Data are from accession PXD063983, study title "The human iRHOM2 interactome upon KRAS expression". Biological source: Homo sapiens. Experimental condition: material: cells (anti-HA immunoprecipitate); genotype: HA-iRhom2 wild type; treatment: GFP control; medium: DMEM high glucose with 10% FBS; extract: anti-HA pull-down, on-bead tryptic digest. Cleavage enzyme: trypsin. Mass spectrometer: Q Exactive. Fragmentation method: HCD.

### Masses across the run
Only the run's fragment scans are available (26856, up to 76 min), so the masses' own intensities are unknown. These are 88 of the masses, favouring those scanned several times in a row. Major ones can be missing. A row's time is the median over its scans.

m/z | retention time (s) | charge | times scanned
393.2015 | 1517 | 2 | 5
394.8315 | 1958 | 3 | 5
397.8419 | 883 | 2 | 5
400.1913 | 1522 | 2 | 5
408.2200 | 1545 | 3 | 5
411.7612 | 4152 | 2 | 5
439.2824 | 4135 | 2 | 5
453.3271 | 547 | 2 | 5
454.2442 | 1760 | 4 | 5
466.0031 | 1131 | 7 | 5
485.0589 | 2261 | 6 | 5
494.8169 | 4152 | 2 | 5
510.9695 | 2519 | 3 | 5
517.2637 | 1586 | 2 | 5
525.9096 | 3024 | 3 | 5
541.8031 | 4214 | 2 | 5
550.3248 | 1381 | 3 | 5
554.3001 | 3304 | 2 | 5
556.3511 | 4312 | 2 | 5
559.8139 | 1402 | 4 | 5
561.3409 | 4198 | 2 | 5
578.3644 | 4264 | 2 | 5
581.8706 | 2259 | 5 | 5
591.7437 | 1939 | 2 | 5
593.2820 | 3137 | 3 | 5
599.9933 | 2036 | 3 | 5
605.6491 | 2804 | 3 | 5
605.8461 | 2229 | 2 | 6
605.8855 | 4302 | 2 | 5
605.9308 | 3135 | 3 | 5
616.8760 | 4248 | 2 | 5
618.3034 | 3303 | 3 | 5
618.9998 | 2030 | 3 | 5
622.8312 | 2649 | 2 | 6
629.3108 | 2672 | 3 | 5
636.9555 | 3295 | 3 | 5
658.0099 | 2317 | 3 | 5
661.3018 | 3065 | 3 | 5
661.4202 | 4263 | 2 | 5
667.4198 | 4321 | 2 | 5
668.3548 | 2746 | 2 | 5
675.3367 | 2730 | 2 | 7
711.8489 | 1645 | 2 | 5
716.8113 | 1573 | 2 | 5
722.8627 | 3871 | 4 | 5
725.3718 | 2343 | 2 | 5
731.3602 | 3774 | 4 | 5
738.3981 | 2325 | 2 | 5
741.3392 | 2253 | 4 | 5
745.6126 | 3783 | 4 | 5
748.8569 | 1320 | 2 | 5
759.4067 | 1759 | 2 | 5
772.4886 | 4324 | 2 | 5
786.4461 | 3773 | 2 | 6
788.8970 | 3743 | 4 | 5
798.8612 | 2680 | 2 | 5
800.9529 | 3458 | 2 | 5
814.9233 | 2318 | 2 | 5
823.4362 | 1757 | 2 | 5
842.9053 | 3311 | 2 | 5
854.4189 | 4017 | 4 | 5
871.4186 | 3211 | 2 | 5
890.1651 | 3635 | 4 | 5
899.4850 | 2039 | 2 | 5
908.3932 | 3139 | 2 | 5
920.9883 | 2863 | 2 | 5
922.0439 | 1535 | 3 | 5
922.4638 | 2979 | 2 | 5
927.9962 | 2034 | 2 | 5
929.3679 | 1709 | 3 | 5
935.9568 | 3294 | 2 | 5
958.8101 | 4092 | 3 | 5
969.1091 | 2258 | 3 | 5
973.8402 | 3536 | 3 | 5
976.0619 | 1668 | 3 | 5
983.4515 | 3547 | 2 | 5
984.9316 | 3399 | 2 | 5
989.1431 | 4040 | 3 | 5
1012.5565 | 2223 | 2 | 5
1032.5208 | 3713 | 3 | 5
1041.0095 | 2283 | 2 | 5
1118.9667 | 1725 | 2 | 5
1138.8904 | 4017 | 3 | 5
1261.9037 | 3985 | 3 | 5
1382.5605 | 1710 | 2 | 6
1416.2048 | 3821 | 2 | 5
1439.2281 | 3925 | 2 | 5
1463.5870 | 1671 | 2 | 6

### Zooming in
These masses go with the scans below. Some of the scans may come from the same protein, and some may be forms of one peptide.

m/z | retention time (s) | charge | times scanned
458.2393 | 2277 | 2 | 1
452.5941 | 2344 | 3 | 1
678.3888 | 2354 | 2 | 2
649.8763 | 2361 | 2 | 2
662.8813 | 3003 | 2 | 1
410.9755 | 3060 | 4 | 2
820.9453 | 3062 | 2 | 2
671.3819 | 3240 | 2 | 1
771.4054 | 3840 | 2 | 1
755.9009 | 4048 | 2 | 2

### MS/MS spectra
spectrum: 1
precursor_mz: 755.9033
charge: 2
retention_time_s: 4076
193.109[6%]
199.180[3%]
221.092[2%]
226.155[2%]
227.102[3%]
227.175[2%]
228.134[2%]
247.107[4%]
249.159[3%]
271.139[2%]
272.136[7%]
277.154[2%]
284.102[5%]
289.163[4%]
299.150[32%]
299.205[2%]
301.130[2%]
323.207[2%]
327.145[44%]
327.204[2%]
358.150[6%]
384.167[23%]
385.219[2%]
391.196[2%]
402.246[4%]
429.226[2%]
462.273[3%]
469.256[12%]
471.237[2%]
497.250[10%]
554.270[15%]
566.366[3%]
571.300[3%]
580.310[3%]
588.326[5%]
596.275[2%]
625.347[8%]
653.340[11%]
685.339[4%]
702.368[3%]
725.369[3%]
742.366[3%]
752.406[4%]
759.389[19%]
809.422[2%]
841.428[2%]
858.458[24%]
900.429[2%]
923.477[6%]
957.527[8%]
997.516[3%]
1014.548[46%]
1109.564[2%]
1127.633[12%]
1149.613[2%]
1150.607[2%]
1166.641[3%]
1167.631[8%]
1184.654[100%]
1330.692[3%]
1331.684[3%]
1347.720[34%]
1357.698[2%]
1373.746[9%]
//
Call: [Delta:H(2)C(2)]-HYGLGVVGNWLNR
Match confidence: likely
Source protein: Inactive rhomboid protein 2 (RHBDF2, Q6PJF5), if the peptide is right
Peak annotations: {"y11": 1184.654, "y9": 1014.548, "b2": 327.145, "y12": 1347.720, "a2": 299.150, "y7": 858.458, "b3": 384.167, "y6": 759.389, "b5": 554.270, "a4": 469.256, "y10": 1127.633, "b6": 653.340, "b4": 497.250, "y11-NH3": 1167.631, "a6": 625.347, "y8": 957.527, "y2-NH3": 272.136, "int GNW": 358.150, "b9": 923.477, "y4": 588.326, "y5-NH3": 685.339, "b7": 752.406, "y2": 289.163, "y3": 402.246, "y9-NH3": 997.516, "y12-NH3 iso1": 1331.684, "y12-NH3": 1330.692, "y5": 702.368, "y4-NH3": 571.300, "y6-NH3": 742.366, "int GNWL": 471.237, "int NW": 301.130, "int GLGV": 327.204, "y3-NH3": 385.219, "y7-NH3": 841.428, "int YG": 221.092, "int VGN": 271.139, "int LN": 228.134, "int YGLG": 391.196}

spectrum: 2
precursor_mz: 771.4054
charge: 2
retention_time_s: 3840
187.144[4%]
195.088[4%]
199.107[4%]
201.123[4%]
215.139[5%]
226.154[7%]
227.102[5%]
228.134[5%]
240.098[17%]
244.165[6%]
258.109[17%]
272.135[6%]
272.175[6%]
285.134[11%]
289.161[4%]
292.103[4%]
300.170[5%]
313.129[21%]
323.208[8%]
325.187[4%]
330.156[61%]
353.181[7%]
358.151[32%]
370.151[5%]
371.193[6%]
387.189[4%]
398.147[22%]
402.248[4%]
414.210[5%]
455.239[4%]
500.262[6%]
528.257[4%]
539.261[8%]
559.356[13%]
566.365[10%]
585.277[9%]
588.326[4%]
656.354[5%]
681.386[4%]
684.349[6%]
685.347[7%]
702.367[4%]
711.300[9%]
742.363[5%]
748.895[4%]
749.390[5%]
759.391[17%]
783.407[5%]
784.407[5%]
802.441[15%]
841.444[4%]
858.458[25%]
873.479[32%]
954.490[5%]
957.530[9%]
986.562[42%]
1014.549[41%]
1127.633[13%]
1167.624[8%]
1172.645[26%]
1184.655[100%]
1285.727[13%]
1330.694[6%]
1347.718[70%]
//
Call: [Carbamidomethyl]-HYGLGVVGNWLNR
Match confidence: possible
Other contenders: H[Carbamidomethyl]YGLGVVGNWLNR [unlikely]
Positional isomers that this scan does not fully resolve.
Source protein: Inactive rhomboid protein 2 (RHBDF2, Q6PJF5)
Peak annotations for the first candidate: {"y11": 1184.655, "y12": 1347.718, "a2": 330.156, "y9": 1014.549, "b2": 358.151, "y7": 858.458, "y6": 759.391, "y10": 1127.633, "b5": 585.277, "y8": 957.530, "y11-NH3": 1167.624, "y5-NH3": 685.347, "b6": 684.349, "a4": 500.262, "y2-NH3": 272.135, "y12-NH3": 1330.694, "int WL-CO": 272.175, "a6": 656.354, "int WL": 300.170, "b7": 783.407, "y6-NH3": 742.363, "b9": 954.490, "int LN": 228.134, "b1": 195.088, "y5": 702.367, "y4": 588.326, "b4": 528.257, "y2": 289.161, "y3": 402.248}

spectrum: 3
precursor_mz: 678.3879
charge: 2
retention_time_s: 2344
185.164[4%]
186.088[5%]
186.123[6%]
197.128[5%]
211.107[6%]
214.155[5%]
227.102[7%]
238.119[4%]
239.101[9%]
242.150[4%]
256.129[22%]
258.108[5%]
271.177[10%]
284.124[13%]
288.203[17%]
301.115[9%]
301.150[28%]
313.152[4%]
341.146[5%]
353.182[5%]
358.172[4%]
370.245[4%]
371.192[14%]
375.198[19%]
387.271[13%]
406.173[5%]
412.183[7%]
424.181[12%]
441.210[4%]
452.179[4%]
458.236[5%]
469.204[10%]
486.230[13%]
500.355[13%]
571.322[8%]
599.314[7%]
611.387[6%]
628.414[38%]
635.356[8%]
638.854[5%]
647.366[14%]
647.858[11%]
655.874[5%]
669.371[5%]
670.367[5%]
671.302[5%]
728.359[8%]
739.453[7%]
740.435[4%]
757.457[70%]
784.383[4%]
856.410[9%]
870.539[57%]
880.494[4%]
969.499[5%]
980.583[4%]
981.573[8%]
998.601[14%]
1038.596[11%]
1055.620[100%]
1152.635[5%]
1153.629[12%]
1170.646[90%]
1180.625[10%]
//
Call: [Carbamidomethyl]-KDGQIEQLVLR
Match confidence: likely
Other contenders: K[Carbamidomethyl]DGQIEQLVLR [unlikely]
Positional isomers that this scan does not fully resolve.
Source protein: Inactive rhomboid protein 2 (RHBDF2, Q6PJF5)
Peak annotations for the first candidate: {"y9": 1055.620, "y10": 1170.646, "y6": 757.457, "y7": 870.539, "y5": 628.414, "b2": 301.150, "y2": 288.203, "y8": 998.601, "int QIE": 371.192, "y4": 500.355, "b4": 486.230, "y3": 387.271, "b2-NH3": 284.124, "y10-NH3": 1153.629, "y9-NH3": 1038.596, "b4-NH3": 469.204, "y2-NH3": 271.177, "int DGQ": 301.115, "b7": 856.410, "y8-NH3": 981.573, "a5": 571.322, "b6": 728.359, "y6-H2O": 739.453, "b5": 599.314, "y5-NH3": 611.387, "b1": 186.123, "int QI-CO": 214.155, "int GQ": 186.088, "y10-H2O": 1152.635, "int QIE-H2O": 353.182, "b8": 969.499, "a4": 458.236, "b3-NH3": 341.146, "int EQ": 258.108, "y8-H2O": 980.583, "y6-NH3": 740.435, "int QI": 242.150, "b3": 358.172, "y3-NH3": 370.245}

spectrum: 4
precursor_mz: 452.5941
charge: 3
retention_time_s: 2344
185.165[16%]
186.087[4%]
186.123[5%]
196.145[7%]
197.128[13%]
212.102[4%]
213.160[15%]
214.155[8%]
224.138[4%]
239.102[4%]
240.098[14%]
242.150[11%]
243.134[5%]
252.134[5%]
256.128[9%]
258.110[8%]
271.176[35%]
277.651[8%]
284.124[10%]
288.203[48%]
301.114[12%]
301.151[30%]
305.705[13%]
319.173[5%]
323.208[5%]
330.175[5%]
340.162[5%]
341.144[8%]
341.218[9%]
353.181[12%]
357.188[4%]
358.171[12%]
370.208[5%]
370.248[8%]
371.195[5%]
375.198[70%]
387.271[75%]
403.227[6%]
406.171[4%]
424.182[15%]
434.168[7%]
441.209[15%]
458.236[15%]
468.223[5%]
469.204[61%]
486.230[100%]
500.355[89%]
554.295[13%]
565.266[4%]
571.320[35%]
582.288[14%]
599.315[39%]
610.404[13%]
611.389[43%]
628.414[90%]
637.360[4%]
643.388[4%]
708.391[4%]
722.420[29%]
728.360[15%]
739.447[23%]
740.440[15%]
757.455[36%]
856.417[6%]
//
Call: [Carbamidomethyl]-KDGQIEQLVLR
Match confidence: likely
Other contenders: K[Carbamidomethyl]DGQIEQLVLR [unlikely]
Positional isomers that this scan does not fully resolve.
Source protein: Inactive rhomboid protein 2 (RHBDF2, Q6PJF5)
Peak annotations for the first candidate: {"b4": 486.230, "y5": 628.414, "y4": 500.355, "y3": 387.271, "b4-NH3": 469.204, "y2": 288.203, "y5-NH3": 611.389, "b5": 599.315, "y6": 757.455, "y2-NH3": 271.176, "a5": 571.320, "b2": 301.151, "y6-H2O": 739.447, "int LV-CO": 185.165, "b6": 728.360, "int LV": 213.160, "a4": 458.236, "int EQ-H2O": 240.098, "b5-NH3": 582.288, "int QIE-H2O": 353.181, "b3": 358.171, "int DGQ": 301.114, "int QI": 242.150, "b2-NH3": 284.124, "int QLV": 341.218, "y3-NH3": 370.248, "int QI-CO": 214.155, "int EQ": 258.110, "b3-NH3": 341.144, "b7": 856.417, "b3-H2O": 340.162, "a3": 330.175, "int QIE": 371.195, "int IE": 243.134, "b1": 186.123, "b4-H2O": 468.223, "int GQ": 186.087}

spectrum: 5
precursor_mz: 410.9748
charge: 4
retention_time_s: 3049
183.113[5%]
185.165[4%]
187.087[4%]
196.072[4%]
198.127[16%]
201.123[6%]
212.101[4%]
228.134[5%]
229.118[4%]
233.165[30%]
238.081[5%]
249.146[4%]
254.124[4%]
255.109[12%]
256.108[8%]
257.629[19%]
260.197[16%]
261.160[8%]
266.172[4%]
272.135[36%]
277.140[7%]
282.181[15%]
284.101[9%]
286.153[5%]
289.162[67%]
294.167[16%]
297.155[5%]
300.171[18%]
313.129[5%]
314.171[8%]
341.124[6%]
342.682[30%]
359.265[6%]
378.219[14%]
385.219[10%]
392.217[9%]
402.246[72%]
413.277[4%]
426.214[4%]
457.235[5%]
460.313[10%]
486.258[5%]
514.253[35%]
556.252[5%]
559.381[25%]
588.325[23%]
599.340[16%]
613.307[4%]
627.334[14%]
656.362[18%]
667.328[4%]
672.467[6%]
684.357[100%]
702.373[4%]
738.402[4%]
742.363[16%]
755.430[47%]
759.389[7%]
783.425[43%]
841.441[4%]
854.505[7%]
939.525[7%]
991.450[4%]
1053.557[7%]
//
Call: RHYGLGVVGNWLNR
Match confidence: confident
Source protein: Inactive rhomboid protein 2 (RHBDF2, Q6PJF5)
Peak annotations: {"b6": 684.357, "y3": 402.246, "y2": 289.162, "a7": 755.430, "b7": 783.425, "y2-NH3": 272.135, "b4": 514.253, "b6++": 342.682, "y4": 588.325, "b4++": 257.629, "int WL": 300.171, "a6": 656.362, "y6-NH3": 742.363, "a5": 599.340, "b2": 294.167, "b5": 627.334, "y3-NH3": 385.219, "b7++": 392.217, "b5++": 314.171, "b2-NH3": 277.140, "y6": 759.389, "b10": 1053.557, "y4-NH3++": 286.153, "int LN": 228.134, "b3": 457.235, "a4": 486.258, "b6-NH3": 667.328, "y5": 702.373, "a2": 266.172, "b3++": 229.118}
Probably mixed in: FLVTVIK/2 at m/z 410.27, with y2 260.197, b2 261.160, y3 359.265, y4 460.313, y5 559.381, y6 672.467

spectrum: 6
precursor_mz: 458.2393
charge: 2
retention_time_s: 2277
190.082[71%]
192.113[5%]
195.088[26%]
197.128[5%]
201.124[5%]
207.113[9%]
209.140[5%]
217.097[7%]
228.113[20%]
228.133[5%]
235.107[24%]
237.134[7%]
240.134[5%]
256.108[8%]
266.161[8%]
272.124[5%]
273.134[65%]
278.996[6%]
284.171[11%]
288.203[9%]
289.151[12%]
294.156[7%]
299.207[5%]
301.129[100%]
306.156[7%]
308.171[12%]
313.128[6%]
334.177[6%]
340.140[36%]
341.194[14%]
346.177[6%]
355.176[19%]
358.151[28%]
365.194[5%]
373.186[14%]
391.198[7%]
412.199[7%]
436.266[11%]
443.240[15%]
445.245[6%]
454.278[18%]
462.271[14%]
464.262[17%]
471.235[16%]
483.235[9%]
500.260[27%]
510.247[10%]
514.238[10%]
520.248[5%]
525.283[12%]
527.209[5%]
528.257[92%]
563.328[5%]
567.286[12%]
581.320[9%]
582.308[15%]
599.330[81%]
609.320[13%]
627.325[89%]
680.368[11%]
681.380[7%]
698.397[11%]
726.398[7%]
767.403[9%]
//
Call: HYGLGVVGN
Match confidence: confident
Source protein: Inactive rhomboid protein 2 (RHBDF2, Q6PJF5)
Peak annotations: {"b2": 301.129, "b5": 528.257, "b6": 627.325, "a6": 599.330, "y2": 190.082, "a2": 273.134, "b3-H2O": 340.140, "b3": 358.151, "a5": 500.260, "b4": 471.235, "a4": 443.240, "b6-H2O": 609.320, "y3": 289.151, "a7": 698.397, "b5-H2O": 510.247, "int YGLG": 391.198, "b7": 726.398, "int YGL": 334.177, "y5": 445.245, "y3-NH3": 272.124, "int GLG": 228.133}

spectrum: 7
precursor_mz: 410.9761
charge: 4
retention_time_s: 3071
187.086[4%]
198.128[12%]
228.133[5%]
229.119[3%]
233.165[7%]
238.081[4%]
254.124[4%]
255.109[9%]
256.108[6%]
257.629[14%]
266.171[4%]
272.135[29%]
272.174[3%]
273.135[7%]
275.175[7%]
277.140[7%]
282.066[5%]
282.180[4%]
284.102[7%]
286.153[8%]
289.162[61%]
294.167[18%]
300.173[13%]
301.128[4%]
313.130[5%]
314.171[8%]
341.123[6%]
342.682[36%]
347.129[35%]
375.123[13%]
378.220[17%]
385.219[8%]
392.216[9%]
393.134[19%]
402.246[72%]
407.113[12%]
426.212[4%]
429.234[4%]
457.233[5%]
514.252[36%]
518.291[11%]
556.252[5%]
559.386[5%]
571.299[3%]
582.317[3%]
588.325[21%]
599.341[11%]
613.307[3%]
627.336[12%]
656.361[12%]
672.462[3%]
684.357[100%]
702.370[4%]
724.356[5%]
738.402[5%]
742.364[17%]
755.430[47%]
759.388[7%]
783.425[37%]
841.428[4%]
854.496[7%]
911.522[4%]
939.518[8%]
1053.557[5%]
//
The same precursor as scan 5 and at about the same time. The peaks in common include scan 5's b7, b7++, b10, y2, y3, y4, y5 and y6.
Call: RHYGLGVVGNWLNR
Match confidence: confident
Source protein: Inactive rhomboid protein 2 (RHBDF2, Q6PJF5)
Peak annotations: {"b6": 684.357, "y3": 402.246, "y2": 289.162, "a7": 755.430, "b7": 783.425, "b4": 514.252, "b6++": 342.682, "y2-NH3": 272.135, "y4": 588.325, "b2": 294.167, "y6-NH3": 742.364, "b4++": 257.629, "int WL": 300.173, "b5": 627.336, "a6": 656.361, "a5": 599.341, "b7++": 392.216, "y4-NH3++": 286.153, "b5++": 314.171, "y3-NH3": 385.219, "b9": 939.518, "int HY-CO": 273.135, "b2-NH3": 277.140, "y6": 759.388, "int LN": 228.133, "b3": 457.233, "b10": 1053.557, "y5": 702.370, "y7-NH3": 841.428, "int HY": 301.128, "a2": 266.171, "a9": 911.522, "a3": 429.234, "int WL-CO": 272.174, "b3++": 229.119, "y4-NH3": 571.299}

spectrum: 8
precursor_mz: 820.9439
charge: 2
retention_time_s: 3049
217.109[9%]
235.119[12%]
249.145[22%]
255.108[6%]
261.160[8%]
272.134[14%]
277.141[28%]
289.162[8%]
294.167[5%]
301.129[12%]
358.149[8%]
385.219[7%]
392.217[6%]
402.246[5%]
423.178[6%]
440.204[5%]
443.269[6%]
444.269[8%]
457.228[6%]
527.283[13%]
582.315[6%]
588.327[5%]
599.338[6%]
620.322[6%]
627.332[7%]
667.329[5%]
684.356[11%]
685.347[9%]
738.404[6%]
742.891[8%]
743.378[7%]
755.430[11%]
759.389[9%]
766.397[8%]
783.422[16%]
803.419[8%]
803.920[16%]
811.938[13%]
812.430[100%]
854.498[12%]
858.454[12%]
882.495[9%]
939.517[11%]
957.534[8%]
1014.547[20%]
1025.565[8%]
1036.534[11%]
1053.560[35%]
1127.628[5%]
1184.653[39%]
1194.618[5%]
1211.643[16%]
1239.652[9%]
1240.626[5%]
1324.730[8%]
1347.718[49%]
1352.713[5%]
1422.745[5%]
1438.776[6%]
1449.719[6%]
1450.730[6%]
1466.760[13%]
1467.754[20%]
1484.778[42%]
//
The same neutral mass as scan 7, in a different charge state and at about the same time. Recurring here: that scan's b7, b7++, b9, b10, y2, y3, y4 and y6.
Call: RHYGLGVVGNWLNR
Match confidence: confident
Source protein: Inactive rhomboid protein 2 (RHBDF2, Q6PJF5)
Peak annotations: {"parent-NH3++": 812.430, "y12": 1347.718, "y13": 1484.778, "y11": 1184.653, "b10": 1053.560, "b2-NH3": 277.141, "y9": 1014.547, "y13-NH3": 1467.754, "b7": 783.422, "y2-NH3": 272.134, "b13": 1466.760, "b10++": 527.283, "parent-H2O++": 811.938, "a8": 854.498, "y7": 858.454, "int HY": 301.129, "b10-NH3": 1036.534, "b6": 684.356, "b9": 939.517, "a7": 755.430, "b8": 882.495, "y6": 759.389, "y5-NH3": 685.347, "y13++": 742.891, "int HYG": 358.149, "a10": 1025.565, "a12": 1324.730, "y2": 289.162, "b7-NH3": 766.397, "y8": 957.534, "b5": 627.332, "y3-NH3": 385.219, "a13": 1438.776, "b11++": 620.322, "a5": 599.338, "b3": 457.228, "b7++": 392.217, "b2": 294.167, "b6-NH3": 667.329, "y10": 1127.628, "b12": 1352.713, "y3": 402.246, "y4": 588.327, "b3-NH3": 440.204}

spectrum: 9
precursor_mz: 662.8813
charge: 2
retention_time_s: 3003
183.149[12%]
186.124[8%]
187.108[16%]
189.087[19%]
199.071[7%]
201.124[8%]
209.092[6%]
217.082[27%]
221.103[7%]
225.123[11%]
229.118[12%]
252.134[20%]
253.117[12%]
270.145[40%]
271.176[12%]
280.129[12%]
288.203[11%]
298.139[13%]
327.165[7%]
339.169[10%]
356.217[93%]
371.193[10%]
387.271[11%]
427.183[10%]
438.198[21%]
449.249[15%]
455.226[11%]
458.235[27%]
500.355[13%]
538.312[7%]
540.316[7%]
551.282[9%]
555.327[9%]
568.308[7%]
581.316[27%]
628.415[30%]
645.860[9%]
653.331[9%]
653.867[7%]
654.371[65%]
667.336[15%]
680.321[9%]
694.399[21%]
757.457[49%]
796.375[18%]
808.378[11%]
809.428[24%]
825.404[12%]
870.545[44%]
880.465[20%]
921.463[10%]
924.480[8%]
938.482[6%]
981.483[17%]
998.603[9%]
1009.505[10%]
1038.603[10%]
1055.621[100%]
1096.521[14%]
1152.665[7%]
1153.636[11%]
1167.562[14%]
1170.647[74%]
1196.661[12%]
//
Call: [Delta:H(2)C(2)]-KDGQIEQLVLR
Match confidence: probable
Source protein: Inactive rhomboid protein 2 (RHBDF2, Q6PJF5)
Peak annotations: {"y9": 1055.621, "y10": 1170.647, "parent-NH3++": 654.371, "y6": 757.457, "y7": 870.545, "b2": 270.145, "y5": 628.415, "b4-NH3": 438.198, "b2-H2O": 252.134, "y4": 500.355, "b7": 825.404, "b2-NH3": 253.117, "y2-NH3": 271.176, "b7-NH3": 808.378, "y2": 288.203, "y3": 387.271, "b4": 455.226, "b8-NH3": 921.463, "y9-NH3": 1038.603, "int QIE": 371.193, "b6-NH3": 680.321, "y8": 998.603, "b5-NH3": 551.282, "b5": 568.308, "b3": 327.165, "a5": 540.316}

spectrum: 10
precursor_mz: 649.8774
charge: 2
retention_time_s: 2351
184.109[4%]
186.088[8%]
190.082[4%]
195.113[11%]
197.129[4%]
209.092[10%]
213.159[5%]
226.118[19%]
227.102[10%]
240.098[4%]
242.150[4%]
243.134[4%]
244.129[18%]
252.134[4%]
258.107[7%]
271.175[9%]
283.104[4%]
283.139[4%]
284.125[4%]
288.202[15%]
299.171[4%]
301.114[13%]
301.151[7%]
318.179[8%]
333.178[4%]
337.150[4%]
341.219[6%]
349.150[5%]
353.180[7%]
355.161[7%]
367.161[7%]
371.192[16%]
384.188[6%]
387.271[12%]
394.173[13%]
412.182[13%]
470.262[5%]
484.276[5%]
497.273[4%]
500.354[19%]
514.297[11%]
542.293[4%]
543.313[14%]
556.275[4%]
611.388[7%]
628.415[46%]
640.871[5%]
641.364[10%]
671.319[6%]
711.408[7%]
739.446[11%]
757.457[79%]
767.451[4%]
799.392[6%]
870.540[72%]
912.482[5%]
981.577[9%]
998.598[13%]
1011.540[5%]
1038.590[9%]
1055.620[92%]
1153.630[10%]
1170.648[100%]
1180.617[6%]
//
Relative to scan 9, the neutral mass is about 26.01 Da lighter. Recurring here: that scan's y3, y4, y5, y6, y7, y8, y9 and y10. Shifted by that mass: that scan's b2 to 244.129, b3 to 301.151, b5 to 542.293, b7 to 799.392.
Call: KDGQIEQLVLR
Match confidence: confident
Source protein: Inactive rhomboid protein 2 (RHBDF2, Q6PJF5)
Peak annotations: {"y10": 1170.648, "y9": 1055.620, "y6": 757.457, "y7": 870.540, "y5": 628.415, "y4": 500.354, "b2-H2O": 226.118, "b2": 244.129, "int QIE": 371.192, "y2": 288.202, "b4-NH3": 412.182, "y8": 998.598, "int DGQ": 301.114, "y3": 387.271, "a5": 514.297, "y6-H2O": 739.446, "b2-NH3": 227.102, "parent-NH3++": 641.364, "y10-NH3": 1153.630, "y2-NH3": 271.175, "y9-NH3": 1038.590, "y8-NH3": 981.577, "int GQ": 186.088, "int EQ": 258.107, "int QIE-H2O": 353.180, "y5-NH3": 611.388, "b3": 301.151, "int QLV": 341.219, "b7": 799.392, "parent-H2O++": 640.871, "int IEQL": 484.276, "b8": 912.482, "int EQLV": 470.262, "int LV": 213.159, "b9": 1011.540, "b9-H2O++": 497.273, "b5": 542.293, "int IE": 243.134, "b3-H2O": 283.139, "int QI": 242.150, "int EQ-H2O": 240.098, "b3-NH3": 284.125, "int GQI": 299.171}

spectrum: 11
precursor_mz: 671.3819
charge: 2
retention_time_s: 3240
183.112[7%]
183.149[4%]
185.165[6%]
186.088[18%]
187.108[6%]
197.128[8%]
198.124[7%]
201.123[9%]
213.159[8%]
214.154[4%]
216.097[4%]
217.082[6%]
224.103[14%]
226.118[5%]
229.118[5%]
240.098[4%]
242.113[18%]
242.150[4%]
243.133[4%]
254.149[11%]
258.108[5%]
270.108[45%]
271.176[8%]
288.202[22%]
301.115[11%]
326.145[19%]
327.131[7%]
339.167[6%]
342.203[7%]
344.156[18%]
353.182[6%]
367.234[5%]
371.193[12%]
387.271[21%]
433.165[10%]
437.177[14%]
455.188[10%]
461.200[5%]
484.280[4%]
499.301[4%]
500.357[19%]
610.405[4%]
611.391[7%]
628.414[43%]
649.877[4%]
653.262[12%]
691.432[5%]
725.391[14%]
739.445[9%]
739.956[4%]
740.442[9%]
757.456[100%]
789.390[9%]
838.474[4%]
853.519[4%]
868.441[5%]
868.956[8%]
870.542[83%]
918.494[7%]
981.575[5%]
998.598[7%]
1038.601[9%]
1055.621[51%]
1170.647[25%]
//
Against scan 10, this peptide measures about 43.01 Da heavier. The peaks in common include that scan's y3, y4, y5, y6, y7, y8, y9 and y10. Moved by the same mass: scan 10's b3 to 344.156.
Call: [Carbamyl]-KDGQIEQLVLR
Match confidence: likely
Other contenders: K[Carbamyl]DGQIEQLVLR [unlikely]
Positional isomers that this scan does not fully resolve.
Source protein: Inactive rhomboid protein 2 (RHBDF2, Q6PJF5)
Peak annotations for the first candidate: {"y6": 757.456, "y7": 870.542, "y9": 1055.621, "b2-NH3": 270.108, "y5": 628.414, "y10": 1170.647, "y2": 288.202, "y3": 387.271, "y4": 500.357, "b3-H2O": 326.145, "b3": 344.156, "int GQ": 186.088, "int QIE": 371.193, "int DGQ": 301.115, "b4-NH3": 455.188, "y9-NH3": 1038.601, "y6-H2O": 739.445, "y2-NH3": 271.176, "int LV": 213.159, "b3-NH3": 327.131, "y5-NH3": 611.391, "y8": 998.598, "int QIE-H2O": 353.182, "int LV-CO": 185.165, "int EQ": 258.108, "y8-NH3": 981.575, "int QI": 242.150, "int IEQL": 484.280, "int EQ-H2O": 240.098, "int QI-CO": 214.154, "int IE": 243.133, "y7-NH3": 853.519}

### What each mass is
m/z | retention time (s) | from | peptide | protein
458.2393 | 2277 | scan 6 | HYGLGVVGN | RHBDF2
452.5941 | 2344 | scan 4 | [Carbamidomethyl]-KDGQIEQLVLR (site uncertain) | RHBDF2
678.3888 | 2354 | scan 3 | [Carbamidomethyl]-KDGQIEQLVLR (site uncertain) | RHBDF2
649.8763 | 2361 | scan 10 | KDGQIEQLVLR | RHBDF2
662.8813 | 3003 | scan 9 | [Delta:H(2)C(2)]-KDGQIEQLVLR | RHBDF2
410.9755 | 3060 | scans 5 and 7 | RHYGLGVVGNWLNR | RHBDF2
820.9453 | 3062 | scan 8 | RHYGLGVVGNWLNR | RHBDF2
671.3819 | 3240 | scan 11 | [Carbamyl]-KDGQIEQLVLR (site uncertain) | RHBDF2
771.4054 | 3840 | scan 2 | [Carbamidomethyl]-HYGLGVVGNWLNR (site uncertain) | RHBDF2
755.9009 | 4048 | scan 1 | [Delta:H(2)C(2)]-HYGLGVVGNWLNR (uncertain) | RHBDF2, if the peptide is right

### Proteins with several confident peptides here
- Scans 2, 3, 4, 5, 6, 7, 8, 9, 10 and 11: 4 peptides of Inactive rhomboid protein 2 (RHBDF2, Q6PJF5). These scans cover residues 367-380 and 479-489 of its 856 residues. Scan 1 may belong here too.